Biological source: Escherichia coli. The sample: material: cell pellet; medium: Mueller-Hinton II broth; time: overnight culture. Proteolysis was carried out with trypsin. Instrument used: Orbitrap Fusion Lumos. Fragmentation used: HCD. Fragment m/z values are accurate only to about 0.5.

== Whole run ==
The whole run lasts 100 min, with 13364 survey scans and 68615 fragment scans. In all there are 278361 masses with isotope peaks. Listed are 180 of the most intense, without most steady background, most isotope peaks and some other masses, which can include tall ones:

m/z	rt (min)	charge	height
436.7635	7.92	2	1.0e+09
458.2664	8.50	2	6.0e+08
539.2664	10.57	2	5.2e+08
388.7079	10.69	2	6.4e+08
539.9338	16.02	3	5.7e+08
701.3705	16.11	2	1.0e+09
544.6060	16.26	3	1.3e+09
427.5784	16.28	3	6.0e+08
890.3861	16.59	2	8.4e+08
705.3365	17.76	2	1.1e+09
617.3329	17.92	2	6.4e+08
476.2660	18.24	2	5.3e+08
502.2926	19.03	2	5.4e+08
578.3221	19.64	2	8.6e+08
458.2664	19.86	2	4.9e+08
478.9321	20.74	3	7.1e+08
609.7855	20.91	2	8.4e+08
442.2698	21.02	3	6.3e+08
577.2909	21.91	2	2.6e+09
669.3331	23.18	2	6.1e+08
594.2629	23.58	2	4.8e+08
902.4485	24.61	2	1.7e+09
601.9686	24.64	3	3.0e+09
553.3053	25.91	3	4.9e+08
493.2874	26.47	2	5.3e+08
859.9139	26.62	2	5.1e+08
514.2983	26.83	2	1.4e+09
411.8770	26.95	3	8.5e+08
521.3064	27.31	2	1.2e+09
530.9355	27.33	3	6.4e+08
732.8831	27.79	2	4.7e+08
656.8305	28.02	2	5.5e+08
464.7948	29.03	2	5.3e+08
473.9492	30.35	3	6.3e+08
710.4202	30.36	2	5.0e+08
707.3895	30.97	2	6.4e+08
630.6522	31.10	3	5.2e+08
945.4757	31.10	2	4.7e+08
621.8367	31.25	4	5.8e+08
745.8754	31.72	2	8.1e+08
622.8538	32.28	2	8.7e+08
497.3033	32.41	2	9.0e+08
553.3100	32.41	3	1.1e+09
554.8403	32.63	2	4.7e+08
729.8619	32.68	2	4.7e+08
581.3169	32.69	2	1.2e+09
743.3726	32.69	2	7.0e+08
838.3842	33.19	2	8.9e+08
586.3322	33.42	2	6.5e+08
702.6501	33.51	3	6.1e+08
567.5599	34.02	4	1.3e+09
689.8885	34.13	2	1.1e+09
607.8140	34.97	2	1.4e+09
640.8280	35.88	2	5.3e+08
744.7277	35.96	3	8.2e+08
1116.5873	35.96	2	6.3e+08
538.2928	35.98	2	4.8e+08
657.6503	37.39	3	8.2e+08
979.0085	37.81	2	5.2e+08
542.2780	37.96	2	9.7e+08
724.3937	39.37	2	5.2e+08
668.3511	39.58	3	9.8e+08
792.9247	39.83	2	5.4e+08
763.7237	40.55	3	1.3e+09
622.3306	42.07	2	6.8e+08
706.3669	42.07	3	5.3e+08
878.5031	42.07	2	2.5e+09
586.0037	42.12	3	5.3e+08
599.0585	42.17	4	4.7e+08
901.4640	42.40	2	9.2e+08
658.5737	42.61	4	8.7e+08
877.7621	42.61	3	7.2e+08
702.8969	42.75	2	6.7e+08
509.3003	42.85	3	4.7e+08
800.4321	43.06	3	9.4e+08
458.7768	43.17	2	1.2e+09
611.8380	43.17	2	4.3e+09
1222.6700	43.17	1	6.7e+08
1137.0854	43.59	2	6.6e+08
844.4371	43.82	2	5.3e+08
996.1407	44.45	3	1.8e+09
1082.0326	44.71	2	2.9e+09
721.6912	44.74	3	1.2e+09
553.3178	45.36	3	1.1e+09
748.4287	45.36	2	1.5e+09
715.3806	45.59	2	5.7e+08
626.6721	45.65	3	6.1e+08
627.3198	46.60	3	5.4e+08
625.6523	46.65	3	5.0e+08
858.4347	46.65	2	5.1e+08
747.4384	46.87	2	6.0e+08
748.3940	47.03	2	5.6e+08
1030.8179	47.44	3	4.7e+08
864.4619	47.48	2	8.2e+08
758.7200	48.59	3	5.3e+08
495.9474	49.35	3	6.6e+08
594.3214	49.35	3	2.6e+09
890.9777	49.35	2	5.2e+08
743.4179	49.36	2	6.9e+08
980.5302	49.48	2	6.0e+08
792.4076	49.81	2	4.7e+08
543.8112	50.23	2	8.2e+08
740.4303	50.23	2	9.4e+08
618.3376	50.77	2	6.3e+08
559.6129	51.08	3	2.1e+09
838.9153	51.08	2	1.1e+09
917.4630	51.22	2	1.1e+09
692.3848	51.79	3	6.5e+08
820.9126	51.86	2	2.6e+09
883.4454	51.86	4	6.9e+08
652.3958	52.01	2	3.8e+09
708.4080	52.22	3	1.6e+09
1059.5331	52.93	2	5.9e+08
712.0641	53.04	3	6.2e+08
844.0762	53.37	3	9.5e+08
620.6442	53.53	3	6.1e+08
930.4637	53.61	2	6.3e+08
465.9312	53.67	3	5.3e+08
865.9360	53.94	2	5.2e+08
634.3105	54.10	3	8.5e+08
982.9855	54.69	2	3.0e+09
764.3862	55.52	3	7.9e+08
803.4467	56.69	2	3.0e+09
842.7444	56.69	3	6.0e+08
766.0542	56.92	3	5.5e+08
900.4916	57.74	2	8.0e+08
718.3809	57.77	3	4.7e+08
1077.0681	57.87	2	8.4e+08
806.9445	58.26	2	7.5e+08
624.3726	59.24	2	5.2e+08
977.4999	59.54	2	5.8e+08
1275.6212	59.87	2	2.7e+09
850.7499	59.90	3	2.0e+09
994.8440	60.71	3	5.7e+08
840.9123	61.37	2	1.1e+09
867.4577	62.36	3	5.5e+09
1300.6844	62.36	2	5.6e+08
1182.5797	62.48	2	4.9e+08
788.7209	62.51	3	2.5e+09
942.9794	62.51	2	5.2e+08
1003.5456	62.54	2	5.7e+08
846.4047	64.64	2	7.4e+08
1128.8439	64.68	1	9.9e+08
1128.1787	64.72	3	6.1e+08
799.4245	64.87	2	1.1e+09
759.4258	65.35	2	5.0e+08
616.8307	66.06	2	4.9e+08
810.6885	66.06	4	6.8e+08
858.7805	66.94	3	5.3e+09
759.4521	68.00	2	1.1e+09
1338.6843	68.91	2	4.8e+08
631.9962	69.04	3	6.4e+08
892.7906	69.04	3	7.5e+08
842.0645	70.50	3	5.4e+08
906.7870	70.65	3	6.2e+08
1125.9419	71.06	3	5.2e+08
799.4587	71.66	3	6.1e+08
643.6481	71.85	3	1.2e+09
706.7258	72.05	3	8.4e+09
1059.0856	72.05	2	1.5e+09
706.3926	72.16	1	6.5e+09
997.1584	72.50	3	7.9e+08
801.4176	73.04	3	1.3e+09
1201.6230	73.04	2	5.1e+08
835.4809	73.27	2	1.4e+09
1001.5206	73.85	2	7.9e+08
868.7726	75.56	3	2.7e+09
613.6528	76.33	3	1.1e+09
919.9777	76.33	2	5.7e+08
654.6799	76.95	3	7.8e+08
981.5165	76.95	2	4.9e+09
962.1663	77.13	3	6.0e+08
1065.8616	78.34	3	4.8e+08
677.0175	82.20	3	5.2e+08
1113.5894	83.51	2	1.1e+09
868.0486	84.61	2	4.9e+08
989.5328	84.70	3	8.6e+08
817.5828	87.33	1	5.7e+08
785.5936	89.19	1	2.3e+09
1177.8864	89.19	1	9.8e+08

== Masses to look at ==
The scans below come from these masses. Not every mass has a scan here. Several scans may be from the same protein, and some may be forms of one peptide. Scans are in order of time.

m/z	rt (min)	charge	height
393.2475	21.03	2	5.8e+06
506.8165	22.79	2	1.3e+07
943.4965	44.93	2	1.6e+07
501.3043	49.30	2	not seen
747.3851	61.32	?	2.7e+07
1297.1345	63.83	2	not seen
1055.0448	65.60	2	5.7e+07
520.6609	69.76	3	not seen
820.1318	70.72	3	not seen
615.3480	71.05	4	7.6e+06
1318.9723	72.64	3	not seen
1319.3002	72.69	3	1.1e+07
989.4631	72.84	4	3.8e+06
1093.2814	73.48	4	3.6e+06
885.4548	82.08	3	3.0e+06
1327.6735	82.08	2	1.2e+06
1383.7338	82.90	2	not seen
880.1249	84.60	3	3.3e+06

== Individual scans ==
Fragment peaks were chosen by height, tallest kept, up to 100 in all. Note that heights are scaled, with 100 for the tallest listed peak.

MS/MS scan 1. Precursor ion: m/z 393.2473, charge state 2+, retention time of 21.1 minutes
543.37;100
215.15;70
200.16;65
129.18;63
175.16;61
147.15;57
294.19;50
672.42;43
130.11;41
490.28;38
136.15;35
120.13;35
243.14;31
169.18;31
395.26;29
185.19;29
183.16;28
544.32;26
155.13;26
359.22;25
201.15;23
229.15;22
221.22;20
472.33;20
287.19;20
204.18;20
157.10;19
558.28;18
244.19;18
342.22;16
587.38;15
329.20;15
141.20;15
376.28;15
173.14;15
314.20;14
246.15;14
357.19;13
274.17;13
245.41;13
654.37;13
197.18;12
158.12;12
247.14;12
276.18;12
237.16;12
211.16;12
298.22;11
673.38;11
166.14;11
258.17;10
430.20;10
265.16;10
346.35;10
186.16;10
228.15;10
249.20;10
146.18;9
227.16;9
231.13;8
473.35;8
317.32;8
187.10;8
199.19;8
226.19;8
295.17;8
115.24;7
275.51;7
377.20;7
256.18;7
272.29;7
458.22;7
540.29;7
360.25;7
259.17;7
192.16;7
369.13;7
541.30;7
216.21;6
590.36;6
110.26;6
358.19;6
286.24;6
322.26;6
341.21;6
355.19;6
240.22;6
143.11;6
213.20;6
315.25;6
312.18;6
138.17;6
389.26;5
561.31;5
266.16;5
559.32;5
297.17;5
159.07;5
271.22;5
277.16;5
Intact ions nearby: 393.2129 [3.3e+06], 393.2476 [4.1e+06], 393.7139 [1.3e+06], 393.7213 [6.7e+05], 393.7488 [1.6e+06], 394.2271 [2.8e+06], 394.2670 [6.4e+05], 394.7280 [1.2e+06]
Hits: {"LEALLAR": "95%"}
Fragment annotation: 175.16 [y1 +R] | 246.15 [y2 +A] | 359.22 [y3 +L] | 472.33 [y4 +L] | 543.37 [y5 +A] | 672.42 [y6 +E] | 243.14 [b2 +LE] | 314.20 [b3 +A] | 540.29 [b5 +LL] | 157.10 [y1-H2O] | 228.15 [y2-H2O] | 229.15 [y2-NH3] | 341.21 [y3-H2O] | 342.22 [y3-NH3] | 654.37 [y6-H2O] | 215.15 [a2] | 286.24 [a3] | 360.25 [y3 13C] | 473.35 [y4 13C] | 544.32 [y5 13C] | 673.38 [y6 13C]

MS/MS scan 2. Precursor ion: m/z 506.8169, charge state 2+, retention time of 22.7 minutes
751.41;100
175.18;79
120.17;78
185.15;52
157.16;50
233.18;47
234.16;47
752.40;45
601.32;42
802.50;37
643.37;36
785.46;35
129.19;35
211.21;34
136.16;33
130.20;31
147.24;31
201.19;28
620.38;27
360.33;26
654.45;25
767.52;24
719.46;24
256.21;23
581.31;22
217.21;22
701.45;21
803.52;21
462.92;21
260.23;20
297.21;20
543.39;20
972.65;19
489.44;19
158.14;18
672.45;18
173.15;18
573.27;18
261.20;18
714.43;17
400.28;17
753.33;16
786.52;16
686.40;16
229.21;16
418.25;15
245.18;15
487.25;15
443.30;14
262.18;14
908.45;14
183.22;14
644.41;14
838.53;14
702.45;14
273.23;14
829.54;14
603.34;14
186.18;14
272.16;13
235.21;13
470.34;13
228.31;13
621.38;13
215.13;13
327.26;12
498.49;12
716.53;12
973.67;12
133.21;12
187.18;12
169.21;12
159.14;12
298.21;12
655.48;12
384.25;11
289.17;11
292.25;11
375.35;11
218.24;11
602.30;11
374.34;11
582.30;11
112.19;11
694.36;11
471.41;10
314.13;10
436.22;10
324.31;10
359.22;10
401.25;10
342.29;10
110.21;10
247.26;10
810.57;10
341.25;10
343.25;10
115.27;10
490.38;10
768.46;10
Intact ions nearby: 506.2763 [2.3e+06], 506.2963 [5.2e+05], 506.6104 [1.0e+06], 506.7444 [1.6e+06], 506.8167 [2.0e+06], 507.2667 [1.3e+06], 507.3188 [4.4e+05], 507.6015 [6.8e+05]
Relative to scan 1, the neutral mass is about 227.14 Da heavier. Shared peaks include that scan's y1, y3, y5 and y6. Shifted by that mass: that scan's b2 to 470.34 (b4 here), b5 to 767.52 (b7 here).
Hits: {"ARLEALLAR": "99%"}
Fragment annotation: 175.18 [y1 +R] | 359.22 [y3 +LA] | 543.39 [y5 +AL] | 672.45 [y6 +E] | 785.46 [y7 +L] | 341.25 [b3 +ARL] | 470.34 [b4 +E] | 654.45 [b6 +AL] | 767.52 [b7 +L] | 838.53 [b8 +A] | 157.16 [y1-H2O] | 211.21 [b2-NH3] | 324.31 [b3-NH3] | 655.48 [b6 13C] | 768.46 [b7 13C] | 786.52 [y7 13C]

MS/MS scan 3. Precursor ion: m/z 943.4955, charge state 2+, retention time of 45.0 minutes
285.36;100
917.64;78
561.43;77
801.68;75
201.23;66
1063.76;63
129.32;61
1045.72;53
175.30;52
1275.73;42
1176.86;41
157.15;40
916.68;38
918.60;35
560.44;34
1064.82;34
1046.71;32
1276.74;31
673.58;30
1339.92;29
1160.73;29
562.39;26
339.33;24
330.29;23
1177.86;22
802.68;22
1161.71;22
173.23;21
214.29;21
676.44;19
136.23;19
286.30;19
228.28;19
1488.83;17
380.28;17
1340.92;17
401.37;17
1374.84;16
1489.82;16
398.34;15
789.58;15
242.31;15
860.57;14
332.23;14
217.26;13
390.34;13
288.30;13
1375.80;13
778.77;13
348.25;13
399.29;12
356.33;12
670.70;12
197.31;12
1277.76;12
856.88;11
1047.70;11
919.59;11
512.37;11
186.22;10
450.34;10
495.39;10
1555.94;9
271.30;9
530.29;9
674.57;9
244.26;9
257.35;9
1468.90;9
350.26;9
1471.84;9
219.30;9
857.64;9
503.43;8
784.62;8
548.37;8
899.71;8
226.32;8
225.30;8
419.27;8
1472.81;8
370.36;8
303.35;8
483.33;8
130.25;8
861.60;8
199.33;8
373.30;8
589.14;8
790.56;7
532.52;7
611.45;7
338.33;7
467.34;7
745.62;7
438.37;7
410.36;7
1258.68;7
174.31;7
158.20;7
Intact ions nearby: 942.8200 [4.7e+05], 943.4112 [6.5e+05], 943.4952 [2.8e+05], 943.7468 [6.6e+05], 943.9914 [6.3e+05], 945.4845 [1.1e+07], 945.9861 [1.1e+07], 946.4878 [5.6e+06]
Hits: {"GVQLNVDDKGALDC[Carbamidomethyl]ILR": "99%"}
Fragment annotation: 175.30 [y1 +R] | 288.30 [y2 +L] | 401.37 [y3 +I] | 561.43 [y4 +C[Carbamidomethyl]] | 676.44 [y5 +D] | 789.58 [y6 +L] | 860.57 [y7 +A] | 917.64 [y8 +G] | 1045.72 [y9 +K] | 1160.73 [y10 +D] | 1275.73 [y11 +D] | 1374.84 [y12 +V] | 1488.83 [y13 +N] | 801.68 [y14++ +L] | 157.15 [b2 +GV] | 285.36 [b3 +Q] | 398.34 [b4 +L] | 512.37 [b5 +N] | 611.45 [b6 +V] | 271.30 [y2-NH3] | 1258.68 [y11-NH3] | 1471.84 [y13-NH3] | 380.28 [b4-H2O] | 495.39 [b5-NH3] | 129.32 [a2] | 257.35 [a3] | 370.36 [a4] | 562.39 [y4 13C] | 790.56 [y6 13C] | 861.60 [y7 13C] | 918.60 [y8 13C] | 1046.71 [y9 13C] | 1161.71 [y10 13C] | 1276.74 [y11 13C] | 1375.80 [y12 13C] | 1472.81 [y13-NH3 13C] | 1489.82 [y13 13C]

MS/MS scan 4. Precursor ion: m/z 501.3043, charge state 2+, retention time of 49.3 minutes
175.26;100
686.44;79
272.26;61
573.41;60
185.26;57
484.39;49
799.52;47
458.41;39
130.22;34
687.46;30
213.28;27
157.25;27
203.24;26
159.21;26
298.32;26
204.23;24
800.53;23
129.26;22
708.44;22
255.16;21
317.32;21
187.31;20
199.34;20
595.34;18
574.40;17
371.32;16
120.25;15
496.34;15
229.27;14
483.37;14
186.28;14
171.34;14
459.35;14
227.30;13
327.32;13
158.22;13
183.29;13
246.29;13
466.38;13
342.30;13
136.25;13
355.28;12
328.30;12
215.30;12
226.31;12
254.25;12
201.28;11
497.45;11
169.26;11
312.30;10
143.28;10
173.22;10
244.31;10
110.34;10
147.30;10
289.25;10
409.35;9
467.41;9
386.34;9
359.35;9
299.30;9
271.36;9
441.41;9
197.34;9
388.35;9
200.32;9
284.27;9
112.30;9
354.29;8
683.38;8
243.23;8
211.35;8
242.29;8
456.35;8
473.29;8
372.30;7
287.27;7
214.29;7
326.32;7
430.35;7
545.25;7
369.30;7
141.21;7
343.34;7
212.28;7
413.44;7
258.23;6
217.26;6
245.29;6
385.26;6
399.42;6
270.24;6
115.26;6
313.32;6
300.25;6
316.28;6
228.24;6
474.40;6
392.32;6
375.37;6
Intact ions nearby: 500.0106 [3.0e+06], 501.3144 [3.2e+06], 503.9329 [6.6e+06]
Hits: {"TTILDVLAR": "99%"}
Fragment annotation: 246.29 [y2 +AR] | 359.35 [y3 +L] | 458.41 [y4 +V] | 573.41 [y5 +D] | 287.27 [y5++] | 686.44 [y6 +L] | 799.52 [y7 +I] | 203.24 [b2 +TT] | 316.28 [b3 +I] | 157.25 [y1-H2O] | 342.30 [y3-NH3] | 185.26 [b2-H2O] | 298.32 [b3-H2O] | 175.26 [y1 or a2] | 459.35 [y4 13C] | 574.40 [y5 13C] | 687.46 [y6 13C] | 800.53 [y7 13C]

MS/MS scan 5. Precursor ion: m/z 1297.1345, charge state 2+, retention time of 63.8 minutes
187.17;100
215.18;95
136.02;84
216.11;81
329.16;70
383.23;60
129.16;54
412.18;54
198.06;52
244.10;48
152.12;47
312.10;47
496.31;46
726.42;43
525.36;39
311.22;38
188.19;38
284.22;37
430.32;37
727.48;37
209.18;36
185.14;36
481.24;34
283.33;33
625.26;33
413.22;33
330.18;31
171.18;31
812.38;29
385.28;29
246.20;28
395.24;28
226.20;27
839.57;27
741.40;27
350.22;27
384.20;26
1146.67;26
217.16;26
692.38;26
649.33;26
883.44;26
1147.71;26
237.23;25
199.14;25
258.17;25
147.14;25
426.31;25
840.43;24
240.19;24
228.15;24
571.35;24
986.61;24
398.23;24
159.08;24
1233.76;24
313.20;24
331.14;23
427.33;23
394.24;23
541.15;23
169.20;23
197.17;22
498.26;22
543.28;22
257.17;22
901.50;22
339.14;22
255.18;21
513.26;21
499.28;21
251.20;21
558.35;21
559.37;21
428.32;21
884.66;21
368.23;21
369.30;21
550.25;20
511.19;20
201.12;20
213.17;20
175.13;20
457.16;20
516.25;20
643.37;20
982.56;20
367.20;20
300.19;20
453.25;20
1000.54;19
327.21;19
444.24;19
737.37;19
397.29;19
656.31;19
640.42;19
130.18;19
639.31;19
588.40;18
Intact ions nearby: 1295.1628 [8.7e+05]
Hits: {"TINTLNDTGSMEAVC[Carbamidomethyl]FLTELHVK": "99%"}
Fragment annotation: 147.14 [y1 +K] | 246.20 [y2 +V] | 383.23 [y3 +H] | 496.31 [y4 +L] | 625.26 [y5 +E] | 726.42 [y6 +T] | 839.57 [y7 +L] | 986.61 [y8 +F] | 1146.67 [y9 +C[Carbamidomethyl]] | 215.18 [b2 +TI] | 329.16 [b3 +N] | 430.32 [b4 +T] | 543.28 [b5 +L] | 129.16 [y1-H2O] | 228.15 [y2-H2O] | 197.17 [b2-H2O] | 311.22 [b3-H2O] | 312.10 [b3-NH3] | 412.18 [b4-H2O] | 525.36 [b5-H2O] | 639.31 [b6-H2O] | 640.42 [b6-NH3] | 1000.54 [b10-NH3] | 187.17 [a2]

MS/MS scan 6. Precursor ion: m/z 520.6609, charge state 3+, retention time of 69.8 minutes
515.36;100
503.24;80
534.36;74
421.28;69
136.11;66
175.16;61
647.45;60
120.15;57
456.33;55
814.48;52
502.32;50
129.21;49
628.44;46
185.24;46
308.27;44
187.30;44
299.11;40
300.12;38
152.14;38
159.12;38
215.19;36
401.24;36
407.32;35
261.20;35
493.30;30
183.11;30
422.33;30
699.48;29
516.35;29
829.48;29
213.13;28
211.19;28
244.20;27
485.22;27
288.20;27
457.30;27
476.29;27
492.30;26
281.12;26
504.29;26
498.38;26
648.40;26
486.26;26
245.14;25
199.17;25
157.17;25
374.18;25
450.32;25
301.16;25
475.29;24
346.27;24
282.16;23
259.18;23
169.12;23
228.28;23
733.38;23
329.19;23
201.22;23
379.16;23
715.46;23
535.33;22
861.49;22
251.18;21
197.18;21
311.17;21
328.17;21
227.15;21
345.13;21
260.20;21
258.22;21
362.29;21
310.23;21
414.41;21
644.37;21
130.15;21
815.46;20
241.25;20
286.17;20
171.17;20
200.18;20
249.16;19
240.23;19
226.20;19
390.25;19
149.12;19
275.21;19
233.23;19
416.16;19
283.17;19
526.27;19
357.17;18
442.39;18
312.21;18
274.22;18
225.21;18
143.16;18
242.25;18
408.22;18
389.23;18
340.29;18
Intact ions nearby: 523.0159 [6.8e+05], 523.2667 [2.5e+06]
Hits: {"AVHLLIVDALNLIR": "99%"}
Fragment annotation: 175.16 [y1 +R] | 288.20 [y2 +I] | 401.24 [y3 +L] | 515.36 [y4 +N] | 628.44 [y5 +L] | 699.48 [y6 +A] | 814.48 [y7 +D] | 171.17 [b2 +AV] | 308.27 [b3 +H] | 421.28 [b4 +L] | 211.19 [b4++] | 534.36 [b5 +L] | 647.45 [b6 +I] | 861.49 [b8 +VD] | 157.17 [y1-H2O] | 143.16 [a2] | 535.33 [b5 13C] | 648.40 [b6 13C] | 815.46 [y7 13C]

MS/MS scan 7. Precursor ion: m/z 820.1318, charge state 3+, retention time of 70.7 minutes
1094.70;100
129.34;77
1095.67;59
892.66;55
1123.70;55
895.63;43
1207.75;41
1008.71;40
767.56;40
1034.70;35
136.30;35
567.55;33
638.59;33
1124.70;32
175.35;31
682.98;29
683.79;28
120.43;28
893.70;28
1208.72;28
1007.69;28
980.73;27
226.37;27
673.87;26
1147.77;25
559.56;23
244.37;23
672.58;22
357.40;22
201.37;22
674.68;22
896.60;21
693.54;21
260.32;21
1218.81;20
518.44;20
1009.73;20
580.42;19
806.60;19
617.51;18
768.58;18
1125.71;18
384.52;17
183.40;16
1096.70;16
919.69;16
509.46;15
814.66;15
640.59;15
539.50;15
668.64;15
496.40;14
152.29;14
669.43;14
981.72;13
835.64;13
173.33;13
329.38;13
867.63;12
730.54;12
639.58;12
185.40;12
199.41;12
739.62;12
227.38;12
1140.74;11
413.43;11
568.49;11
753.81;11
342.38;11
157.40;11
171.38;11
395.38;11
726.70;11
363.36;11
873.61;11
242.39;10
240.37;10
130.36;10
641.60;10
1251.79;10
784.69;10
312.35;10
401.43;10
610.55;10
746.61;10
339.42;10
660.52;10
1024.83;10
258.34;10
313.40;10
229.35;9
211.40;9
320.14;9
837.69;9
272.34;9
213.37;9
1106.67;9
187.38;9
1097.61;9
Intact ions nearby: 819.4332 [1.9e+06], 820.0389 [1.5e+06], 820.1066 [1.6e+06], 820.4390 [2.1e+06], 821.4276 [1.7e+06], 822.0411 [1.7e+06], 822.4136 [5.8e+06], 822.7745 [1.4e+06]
Hits: {"RLSPIAEQLDKISDGYISALLR": "90%"}
Fragment annotation: 175.35 [y1 +R] | 401.43 [y3 +LL] | 559.56 [y5 +SA] | 672.58 [y6 +I] | 835.64 [y7 +Y] | 892.66 [y8 +G] | 1007.69 [y9 +D] | 1094.70 [y10 +S] | 1207.75 [y11 +I] | 668.64 [y12++ +K] | 357.40 [b3 +RLS] | 567.55 [b5 +PI] | 638.59 [b6 +A] | 767.56 [b7 +E] | 384.52 [b7++] | 895.63 [b8 +Q] | 1008.71 [b9 +L] | 1123.70 [b10 +D] | 1251.79 [b11 +K] | 682.98 [b12++ +I] | 726.70 [b13++ +S] | 1106.67 [b10-NH3] | 129.34 [a1] | 329.38 [a3] | 539.50 [a5] | 610.55 [a6] | 867.63 [a8] | 980.73 [a9] | 136.30 [imm(Y)] | 568.49 [b5 13C] | 639.58 [b6 13C] | 768.58 [b7 13C] | 893.70 [y8 13C] | 896.60 [b8 13C] | 1009.73 [b9 13C] | 1095.67 [y10 13C] | 1124.70 [b10 13C] | 1208.72 [y11 13C]

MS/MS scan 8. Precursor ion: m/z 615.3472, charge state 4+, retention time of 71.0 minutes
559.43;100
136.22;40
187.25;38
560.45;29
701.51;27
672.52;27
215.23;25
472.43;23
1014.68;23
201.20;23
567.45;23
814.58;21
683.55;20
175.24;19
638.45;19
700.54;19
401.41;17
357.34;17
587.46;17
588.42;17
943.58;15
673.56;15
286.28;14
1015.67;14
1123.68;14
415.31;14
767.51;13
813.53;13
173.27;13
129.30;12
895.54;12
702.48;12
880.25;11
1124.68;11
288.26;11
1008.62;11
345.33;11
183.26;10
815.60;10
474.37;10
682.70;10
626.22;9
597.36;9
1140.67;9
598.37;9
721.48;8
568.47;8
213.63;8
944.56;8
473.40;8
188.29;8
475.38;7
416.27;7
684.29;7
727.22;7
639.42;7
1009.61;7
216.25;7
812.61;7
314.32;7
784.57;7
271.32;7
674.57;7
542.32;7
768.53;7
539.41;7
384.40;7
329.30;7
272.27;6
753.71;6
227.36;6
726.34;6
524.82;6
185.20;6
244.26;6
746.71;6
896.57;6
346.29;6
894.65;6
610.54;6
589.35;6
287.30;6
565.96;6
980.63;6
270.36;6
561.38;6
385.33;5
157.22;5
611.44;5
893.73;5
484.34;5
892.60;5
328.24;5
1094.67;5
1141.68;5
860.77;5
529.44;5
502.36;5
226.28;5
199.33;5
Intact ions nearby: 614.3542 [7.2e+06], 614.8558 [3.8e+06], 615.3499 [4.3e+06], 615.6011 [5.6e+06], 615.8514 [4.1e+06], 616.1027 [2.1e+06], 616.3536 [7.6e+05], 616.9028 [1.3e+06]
The same neutral mass as scan 7, at another charge and at about the same time. The peaks in common include that scan's b9, b10, y1, y3, y5, y6, y8 and y10.
Hits: {"RLSPIAEQLDKISDGYISALLR": "99%"}
Fragment annotation: 175.24 [y1 +R] | 288.26 [y2 +L] | 401.41 [y3 +L] | 201.20 [y3++] | 472.43 [y4 +A] | 559.43 [y5 +S] | 672.52 [y6 +I] | 892.60 [y8 +GY] | 1094.67 [y10 +SD] | 701.51 [y19+++] | 357.34 [b3 +RLS] | 567.45 [b5 +PI] | 638.45 [b6 +A] | 767.51 [b7 +E] | 895.54 [b8 +Q] | 1008.62 [b9 +L] | 1123.68 [b10 +D] | 812.61 [b15++] | 157.22 [y1-H2O] | 329.30 [a3] | 136.22 [imm(Y)] | 473.40 [y4 13C] | 560.45 [y5 13C] | 568.47 [b5 13C] | 639.42 [b6 13C] | 673.56 [y6 13C] | 768.53 [b7 13C] | 896.57 [b8 13C] | 1009.61 [b9 13C] | 1124.68 [b10 13C]

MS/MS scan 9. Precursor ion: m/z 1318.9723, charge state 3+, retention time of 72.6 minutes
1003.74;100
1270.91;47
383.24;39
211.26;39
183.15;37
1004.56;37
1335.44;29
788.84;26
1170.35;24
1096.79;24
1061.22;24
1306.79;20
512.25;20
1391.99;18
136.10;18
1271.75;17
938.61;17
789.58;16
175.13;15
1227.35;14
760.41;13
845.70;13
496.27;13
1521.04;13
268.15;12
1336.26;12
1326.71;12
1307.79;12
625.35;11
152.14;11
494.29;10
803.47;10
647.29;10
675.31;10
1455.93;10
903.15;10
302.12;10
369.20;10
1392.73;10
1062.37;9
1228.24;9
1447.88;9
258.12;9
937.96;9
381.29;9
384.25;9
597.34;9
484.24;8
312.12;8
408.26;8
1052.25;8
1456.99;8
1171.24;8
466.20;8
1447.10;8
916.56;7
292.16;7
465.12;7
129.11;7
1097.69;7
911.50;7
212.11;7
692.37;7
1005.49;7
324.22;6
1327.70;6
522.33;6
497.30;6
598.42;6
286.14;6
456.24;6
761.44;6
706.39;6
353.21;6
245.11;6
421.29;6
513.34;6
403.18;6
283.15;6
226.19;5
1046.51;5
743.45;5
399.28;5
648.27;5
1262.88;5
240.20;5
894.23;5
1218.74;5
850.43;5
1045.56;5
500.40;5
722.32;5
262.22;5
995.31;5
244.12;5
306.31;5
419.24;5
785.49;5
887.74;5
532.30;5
Hits: {"LPLGDEYQEQLESNFADMANIGGRPGGAITAGC[Carbamidomethyl]FLSR": "90%"}
Fragment annotation: 175.13 [y1 +R] | 262.22 [y2 +S] | 522.33 [y4 +FL] | 911.50 [y8] | 1306.79 [y13] | 845.70 [y17++] | 937.96 [y19++ +AN] | 1003.74 [y20++ +M] | 1061.22 [y21++ +D] | 1096.79 [y22++ +A] | 1170.35 [y23++ +F] | 1227.35 [y24++ +N] | 1270.91 [y25++ +S] | 1335.44 [y26++ +E] | 1391.99 [y27++ +L] | 1455.93 [y28++ +Q] | 211.26 [b2 +LP] | 324.22 [b3 +L] | 381.29 [b4 +G] | 496.27 [b5 +D] | 625.35 [b6 +E] | 916.56 [b8 +YQ] | 1045.56 [b9 +E] | 1052.25 [y21-H2O++] | 306.31 [b3-H2O] | 183.15 [a2] | 597.34 [a6] | 760.41 [y15++ or a7] | 136.10 [imm(Y)] | 1307.79 [y13 13C]

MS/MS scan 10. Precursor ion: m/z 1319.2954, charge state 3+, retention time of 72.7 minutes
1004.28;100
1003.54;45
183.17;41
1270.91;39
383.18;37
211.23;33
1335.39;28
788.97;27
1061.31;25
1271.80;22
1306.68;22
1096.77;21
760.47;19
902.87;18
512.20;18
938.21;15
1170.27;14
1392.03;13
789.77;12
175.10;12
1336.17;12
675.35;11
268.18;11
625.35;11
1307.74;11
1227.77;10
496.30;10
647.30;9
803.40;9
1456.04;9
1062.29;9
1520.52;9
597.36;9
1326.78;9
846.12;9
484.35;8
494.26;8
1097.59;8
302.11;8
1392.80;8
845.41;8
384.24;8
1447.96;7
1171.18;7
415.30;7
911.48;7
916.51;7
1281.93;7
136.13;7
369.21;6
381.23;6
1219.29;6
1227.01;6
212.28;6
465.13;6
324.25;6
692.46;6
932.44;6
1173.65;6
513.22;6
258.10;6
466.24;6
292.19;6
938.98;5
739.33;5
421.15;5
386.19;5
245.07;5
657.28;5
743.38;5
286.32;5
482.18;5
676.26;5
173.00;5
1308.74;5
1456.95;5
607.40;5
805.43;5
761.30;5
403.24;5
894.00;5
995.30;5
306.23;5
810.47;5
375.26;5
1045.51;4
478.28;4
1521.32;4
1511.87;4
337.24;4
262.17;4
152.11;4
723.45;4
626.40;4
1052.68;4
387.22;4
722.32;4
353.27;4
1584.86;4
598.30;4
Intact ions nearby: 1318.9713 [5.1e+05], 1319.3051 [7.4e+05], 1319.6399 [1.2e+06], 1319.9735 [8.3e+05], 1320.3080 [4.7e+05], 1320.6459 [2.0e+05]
Hits: {"LPLGDEYQEQLESN[Deamidated]FADMANIGGRPGGAITAGC[Carbamidomethyl]FLSR": "50%", "LPLGDEYQEQLESNFADMAN[Deamidated]IGGRPGGAITAGC[Carbamidomethyl]FLSR": "30%", "LPLGDEYQEQLESNFADMANIGGRPGGAITAGC[Carbamidomethyl]FLSR via the M+1 peak": "10%"}
Fragment annotation under the best match: 175.10 [y1 +R] | 262.17 [y2 +S] | 375.26 [y3 +L] | 739.33 [y6 +GC[Carbamidomethyl]F] | 810.47 [y7 +A] | 911.48 [y8 +T] | 1306.68 [y13] | 788.97 [y16++ +GGR] | 902.87 [y18++ +NI] | 938.21 [y19++ +A] | 1003.54 [y20++ +M] | 1061.31 [y21++ +D] | 1096.77 [y22++ +A] | 1170.27 [y23++ +F] | 1227.77 [y24++ +N[Deamidated]] | 1270.91 [y25++ +S] | 1392.03 [y27++ +LE] | 1456.04 [y28++ +Q] | 1520.52 [y29++ +E] | 1584.86 [y30++ +Q] | 211.23 [b2 +LP] | 324.25 [b3 +L] | 381.23 [b4 +G] | 496.30 [b5 +D] | 625.35 [b6 +E] | 916.51 [b8 +YQ] | 1045.51 [b9 +E] | 1173.65 [b10 +Q] | 722.32 [y6-NH3] | 1326.78 [y26-H2O++] | 306.23 [b3-H2O] | 478.28 [b5-H2O] | 607.40 [b6-H2O] | 183.17 [a2] | 597.36 [a6] | 760.47 [y15++ or a7] | 136.13 [imm(Y)] | 626.40 [b6 13C] | 1307.74 [y13 13C]

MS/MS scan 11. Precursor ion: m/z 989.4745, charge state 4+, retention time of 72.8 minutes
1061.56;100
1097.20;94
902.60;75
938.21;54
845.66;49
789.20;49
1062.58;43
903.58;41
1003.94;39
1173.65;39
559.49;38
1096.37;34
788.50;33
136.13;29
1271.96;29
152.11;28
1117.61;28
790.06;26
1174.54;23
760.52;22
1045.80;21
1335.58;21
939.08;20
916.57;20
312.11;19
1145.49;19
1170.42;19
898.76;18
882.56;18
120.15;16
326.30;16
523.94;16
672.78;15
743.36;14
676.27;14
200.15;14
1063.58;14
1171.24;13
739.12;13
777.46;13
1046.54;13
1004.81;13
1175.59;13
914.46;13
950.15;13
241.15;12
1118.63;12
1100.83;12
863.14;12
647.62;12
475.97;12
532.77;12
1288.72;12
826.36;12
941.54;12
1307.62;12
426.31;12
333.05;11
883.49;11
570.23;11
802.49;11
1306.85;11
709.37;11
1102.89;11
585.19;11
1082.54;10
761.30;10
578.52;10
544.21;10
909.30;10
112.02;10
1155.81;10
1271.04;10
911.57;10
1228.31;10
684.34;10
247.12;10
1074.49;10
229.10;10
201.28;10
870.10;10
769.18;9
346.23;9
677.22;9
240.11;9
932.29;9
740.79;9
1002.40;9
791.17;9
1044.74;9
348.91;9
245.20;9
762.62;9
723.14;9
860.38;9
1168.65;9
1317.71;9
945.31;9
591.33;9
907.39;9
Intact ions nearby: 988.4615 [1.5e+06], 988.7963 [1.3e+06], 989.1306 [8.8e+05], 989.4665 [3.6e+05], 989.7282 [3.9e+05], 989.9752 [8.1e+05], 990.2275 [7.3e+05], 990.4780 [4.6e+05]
The same neutral mass as scan 9, at another charge and at about the same time. The peaks in common include scan 9's y13, y17++, y19++, y20++, y22++, y23++, y25++ and y26++.
Hits: {"LPLGDEYQEQLESNFADMANIGGRPGGAITAGC[Carbamidomethyl]FLSR": "90%"}
Fragment annotation: 911.57 [y8] | 1306.85 [y13] | 789.20 [y16++ +GGR] | 845.66 [y17++ +I] | 902.60 [y18++ +N] | 938.21 [y19++ +A] | 1003.94 [y20++ +M] | 1096.37 [y22++ +AD] | 1170.42 [y23++ +F] | 1271.04 [y25++ +SN] | 1335.58 [y26++ +E] | 788.50 [b7] | 916.57 [b8 +Q] | 1173.65 [b10 +EQ] | 245.20 [y2-NH3] | 1288.72 [y13-H2O] | 760.52 [y15++ or a7] | 120.15 [imm(F)] | 136.13 [imm(Y)] | 1174.54 [b10 13C]

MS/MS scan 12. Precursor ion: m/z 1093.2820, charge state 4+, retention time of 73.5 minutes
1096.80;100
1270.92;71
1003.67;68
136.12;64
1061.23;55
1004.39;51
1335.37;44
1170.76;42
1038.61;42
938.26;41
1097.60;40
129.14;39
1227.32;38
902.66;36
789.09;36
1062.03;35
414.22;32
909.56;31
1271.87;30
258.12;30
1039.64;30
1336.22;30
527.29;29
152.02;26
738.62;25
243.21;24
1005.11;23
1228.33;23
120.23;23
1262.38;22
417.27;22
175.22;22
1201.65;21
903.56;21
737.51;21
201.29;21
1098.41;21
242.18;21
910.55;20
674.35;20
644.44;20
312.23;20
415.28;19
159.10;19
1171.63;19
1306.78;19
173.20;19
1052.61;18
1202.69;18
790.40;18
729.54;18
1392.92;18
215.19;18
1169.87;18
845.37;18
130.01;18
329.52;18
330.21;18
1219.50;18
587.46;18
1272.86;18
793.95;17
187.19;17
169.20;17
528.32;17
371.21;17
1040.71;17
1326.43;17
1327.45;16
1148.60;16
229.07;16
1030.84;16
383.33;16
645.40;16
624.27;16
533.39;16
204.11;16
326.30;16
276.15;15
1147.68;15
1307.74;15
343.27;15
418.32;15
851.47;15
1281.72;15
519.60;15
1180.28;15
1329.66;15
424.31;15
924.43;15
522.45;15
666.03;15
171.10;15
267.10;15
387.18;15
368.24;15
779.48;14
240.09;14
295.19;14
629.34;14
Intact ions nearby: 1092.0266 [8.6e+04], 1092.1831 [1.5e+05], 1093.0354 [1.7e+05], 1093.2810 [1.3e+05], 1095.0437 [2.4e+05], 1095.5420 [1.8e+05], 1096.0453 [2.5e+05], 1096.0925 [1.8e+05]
Hits: {"AWRLPLGDEYQEQLESNFADMANIGGRPGGAITAGC[Carbamidomethyl]FLSR via the M+2 peak": "90%", "AWRLPLGDEYQEQLESN[Deamidated]FADMANIGGRPGGAITAGC[Carbamidomethyl]FLSR via the M+1 peak": "5%"}
Fragment annotation under the best match: 175.22 [y1 +R] | 522.45 [y4 +FLS] | 1306.78 [y13] | 789.09 [y16++ +GGR] | 902.66 [y18++ +NI] | 938.26 [y19++ +A] | 1003.67 [y20++ +M] | 1061.23 [y21++ +D] | 1096.80 [y22++ +A] | 1227.32 [y24++ +NF] | 1270.92 [y25++ +S] | 1335.37 [y26++ +E] | 258.12 [b2 +AW] | 414.22 [b3 +R] | 527.29 [b4 +L] | 624.27 [b5 +P] | 737.51 [b6 +L] | 909.56 [b8 +GD] | 1038.61 [b9 +E] | 1201.65 [b10 +Y] | 1329.66 [b11 +Q] | 793.95 [b13++ +EQ] | 240.09 [b2-H2O] | 136.12 [imm(Y)] | 159.10 [imm(W)] | 910.55 [b8 13C] | 1039.64 [b9 13C] | 1202.69 [b10 13C] | 1307.74 [y13 13C]

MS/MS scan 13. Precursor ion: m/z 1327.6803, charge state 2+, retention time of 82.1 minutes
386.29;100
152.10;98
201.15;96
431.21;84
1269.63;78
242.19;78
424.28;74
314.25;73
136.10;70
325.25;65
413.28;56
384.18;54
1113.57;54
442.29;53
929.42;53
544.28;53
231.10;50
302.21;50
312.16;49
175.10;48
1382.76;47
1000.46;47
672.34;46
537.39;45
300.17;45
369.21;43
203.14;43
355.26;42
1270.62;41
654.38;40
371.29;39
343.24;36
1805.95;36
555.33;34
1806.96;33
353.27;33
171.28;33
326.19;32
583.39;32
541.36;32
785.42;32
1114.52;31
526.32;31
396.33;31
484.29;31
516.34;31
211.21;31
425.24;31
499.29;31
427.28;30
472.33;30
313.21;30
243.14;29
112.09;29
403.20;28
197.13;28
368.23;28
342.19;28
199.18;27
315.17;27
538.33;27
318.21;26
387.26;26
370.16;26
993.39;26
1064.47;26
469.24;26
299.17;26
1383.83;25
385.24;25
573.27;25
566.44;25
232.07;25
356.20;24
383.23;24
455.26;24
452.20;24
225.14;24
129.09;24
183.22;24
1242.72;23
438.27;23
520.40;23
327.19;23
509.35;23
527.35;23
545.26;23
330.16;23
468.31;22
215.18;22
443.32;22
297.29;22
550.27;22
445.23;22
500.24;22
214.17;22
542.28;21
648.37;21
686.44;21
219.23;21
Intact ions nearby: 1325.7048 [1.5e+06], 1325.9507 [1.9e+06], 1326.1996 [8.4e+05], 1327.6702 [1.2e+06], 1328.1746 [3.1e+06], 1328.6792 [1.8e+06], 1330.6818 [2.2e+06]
Hits: {"MVAELQLPINVIGVLAGC[Carbamidomethyl]ENM[Oxidation]PGGR": "90%"}
Fragment annotation: 175.10 [y1 +R] | 386.29 [y4 +PGG] | 993.39 [y9] | 1064.47 [y10 +A] | 231.10 [b2 +MV] | 302.21 [b3 +A] | 431.21 [b4 +E] | 544.28 [b5 +L] | 672.34 [b6 +Q] | 785.42 [b7 +L] | 214.17 [y2-H2O] | 215.18 [y2-NH3] | 368.23 [y4-H2O] | 413.28 [b4-H2O] | 526.32 [b5-H2O] | 654.38 [b6-H2O] | 203.14 [a2] | 403.20 [a4] | 387.26 [y4 13C] | 545.26 [b5 13C]

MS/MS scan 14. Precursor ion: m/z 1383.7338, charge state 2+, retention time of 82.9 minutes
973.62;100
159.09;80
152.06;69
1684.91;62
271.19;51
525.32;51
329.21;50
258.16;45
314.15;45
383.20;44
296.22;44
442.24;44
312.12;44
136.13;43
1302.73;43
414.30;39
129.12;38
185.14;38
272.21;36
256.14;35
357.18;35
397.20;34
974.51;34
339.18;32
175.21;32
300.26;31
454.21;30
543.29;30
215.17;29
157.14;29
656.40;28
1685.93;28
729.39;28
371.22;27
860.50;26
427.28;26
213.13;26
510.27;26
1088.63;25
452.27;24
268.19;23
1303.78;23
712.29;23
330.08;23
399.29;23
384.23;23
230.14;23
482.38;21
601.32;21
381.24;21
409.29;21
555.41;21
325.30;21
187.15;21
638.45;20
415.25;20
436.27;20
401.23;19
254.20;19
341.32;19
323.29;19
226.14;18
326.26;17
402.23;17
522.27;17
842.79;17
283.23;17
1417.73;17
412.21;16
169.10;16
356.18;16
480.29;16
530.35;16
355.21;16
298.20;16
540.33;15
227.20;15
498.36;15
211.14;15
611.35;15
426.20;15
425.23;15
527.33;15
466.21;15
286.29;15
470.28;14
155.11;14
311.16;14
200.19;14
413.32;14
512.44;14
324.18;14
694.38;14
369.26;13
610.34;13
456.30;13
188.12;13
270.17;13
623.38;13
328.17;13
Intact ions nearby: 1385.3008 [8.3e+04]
Hits: {"IAAWLTPDTIPGLDTLDLMQAQQVR": "99%"}
Fragment annotation: 175.21 [y1 +R] | 402.23 [y3 +QV] | 530.35 [y4 +Q] | 601.32 [y5 +A] | 729.39 [y6 +Q] | 860.50 [y7 +M] | 973.62 [y8 +L] | 1088.63 [y9 +D] | 1302.73 [y11 +TL] | 1417.73 [y12 +D] | 1684.91 [y15 +PGL] | 185.14 [b2 +IA] | 256.14 [b3 +A] | 442.24 [b4 +W] | 555.41 [b5 +L] | 656.40 [b6 +T] | 638.45 [b6-H2O] | 414.30 [a4] | 527.33 [a5] | 157.14 [a2 or y1-H2O] | 159.09 [imm(W)] | 974.51 [y8 13C] | 1303.78 [y11 13C] | 1685.93 [y15 13C]

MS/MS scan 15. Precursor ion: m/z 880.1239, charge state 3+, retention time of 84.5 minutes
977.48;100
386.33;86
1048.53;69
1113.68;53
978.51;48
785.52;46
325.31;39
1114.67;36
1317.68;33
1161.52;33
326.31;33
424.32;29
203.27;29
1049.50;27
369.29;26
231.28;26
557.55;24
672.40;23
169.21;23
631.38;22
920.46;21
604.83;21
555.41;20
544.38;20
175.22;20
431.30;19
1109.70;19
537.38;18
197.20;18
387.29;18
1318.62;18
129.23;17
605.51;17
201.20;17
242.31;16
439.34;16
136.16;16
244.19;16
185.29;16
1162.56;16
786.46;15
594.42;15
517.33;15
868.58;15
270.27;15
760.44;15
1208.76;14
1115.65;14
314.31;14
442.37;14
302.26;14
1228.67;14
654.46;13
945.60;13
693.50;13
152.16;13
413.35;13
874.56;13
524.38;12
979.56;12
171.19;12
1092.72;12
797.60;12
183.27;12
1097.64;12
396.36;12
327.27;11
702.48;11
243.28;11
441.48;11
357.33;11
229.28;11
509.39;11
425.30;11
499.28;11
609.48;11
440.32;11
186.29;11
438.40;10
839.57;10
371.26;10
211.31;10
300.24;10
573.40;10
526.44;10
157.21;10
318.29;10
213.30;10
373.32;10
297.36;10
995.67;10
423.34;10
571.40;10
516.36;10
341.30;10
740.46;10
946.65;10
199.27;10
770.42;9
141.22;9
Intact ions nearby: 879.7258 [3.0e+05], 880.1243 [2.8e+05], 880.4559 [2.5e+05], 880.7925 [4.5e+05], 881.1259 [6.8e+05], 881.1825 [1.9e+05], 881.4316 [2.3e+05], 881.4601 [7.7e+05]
Compared with scan 13, the neutral mass is about 16.00 Da lighter. Shared peaks include scan 13's b2, b3, b4, b5, b6, b7, y1 and y4. Shifted by that mass: scan 13's y9 to 977.48, y10 to 1048.53.
Hits: {"MVAELQLPINVIGVLAGC[Carbamidomethyl]ENMPGGR": "99%"}
Fragment annotation: 175.22 [y1 +R] | 386.33 [y4 +PGG] | 517.33 [y5 +M] | 631.38 [y6 +N] | 760.44 [y7 +E] | 920.46 [y8 +C[Carbamidomethyl]] | 977.48 [y9 +G] | 1048.53 [y10 +A] | 1161.52 [y11 +L] | 1317.68 [y13 +GV] | 231.28 [b2 +MV] | 302.26 [b3 +A] | 431.30 [b4 +E] | 544.38 [b5 +L] | 672.40 [b6 +Q] | 785.52 [b7 +L] | 995.67 [b9 +PI] | 1109.70 [b10 +N] | 1208.76 [b11 +V] | 157.21 [y1-H2O] | 369.29 [y4-NH3] | 654.46 [b6-H2O] | 387.29 [y4 13C] | 786.46 [b7 13C] | 978.51 [y9 13C] | 1049.50 [y10 13C] | 1162.56 [y11 13C] | 1318.62 [y13 13C]

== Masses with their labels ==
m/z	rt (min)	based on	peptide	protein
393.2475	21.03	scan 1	LEALLAR	citD (or a close relative)
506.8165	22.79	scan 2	ARLEALLAR	citD
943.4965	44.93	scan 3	GVQLNVDDKGALDC[Carbamidomethyl]ILR	citD
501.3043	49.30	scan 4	TTILDVLAR	citD
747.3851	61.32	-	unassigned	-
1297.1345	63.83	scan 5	TINTLNDTGSMEAVC[Carbamidomethyl]FLTELHVK	pepA
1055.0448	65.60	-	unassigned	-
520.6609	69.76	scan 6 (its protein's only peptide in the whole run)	AVHLLIVDALNLIR	xni (rests on one peptide)
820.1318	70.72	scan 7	RLSPIAEQLDKISDGYISALLR	pepA
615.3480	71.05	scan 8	RLSPIAEQLDKISDGYISALLR	pepA
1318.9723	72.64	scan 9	LPLGDEYQEQLESNFADMANIGGRPGGAITAGC[Carbamidomethyl]FLSR	pepA
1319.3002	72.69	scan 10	LPLGDEYQEQLESN[Deamidated]FADMANIGGRPGGAITAGC[Carbamidomethyl]FLSR (modification uncertain)	pepA
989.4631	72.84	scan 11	LPLGDEYQEQLESNFADMANIGGRPGGAITAGC[Carbamidomethyl]FLSR	pepA
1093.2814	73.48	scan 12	AWRLPLGDEYQEQLESNFADMANIGGRPGGAITAGC[Carbamidomethyl]FLSR via the M+2 peak	pepA
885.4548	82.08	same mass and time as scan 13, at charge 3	MVAELQLPINVIGVLAGC[Carbamidomethyl]ENM[Oxidation]PGGR	pepA
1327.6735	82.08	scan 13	MVAELQLPINVIGVLAGC[Carbamidomethyl]ENM[Oxidation]PGGR	pepA
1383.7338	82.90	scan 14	IAAWLTPDTIPGLDTLDLMQAQQVR	menC
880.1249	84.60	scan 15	MVAELQLPINVIGVLAGC[Carbamidomethyl]ENMPGGR	pepA

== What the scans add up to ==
- Scans 1, 2, 3 and 4: 4 peptides of Citrate lyase acyl carrier protein (citD, P69331). These scans cover residues 47-55 and 60-85 of its 98 residues. 1 of the peptides could also come from a close relative.
- Scans 5, 7, 8, 9, 10, 11, 12, 13 and 15: 5 peptides of Cytosol aminopeptidase (pepA, P68768). These scans cover residues 27-48, 96-118, 306-330 and 417-456 of its 503 residues.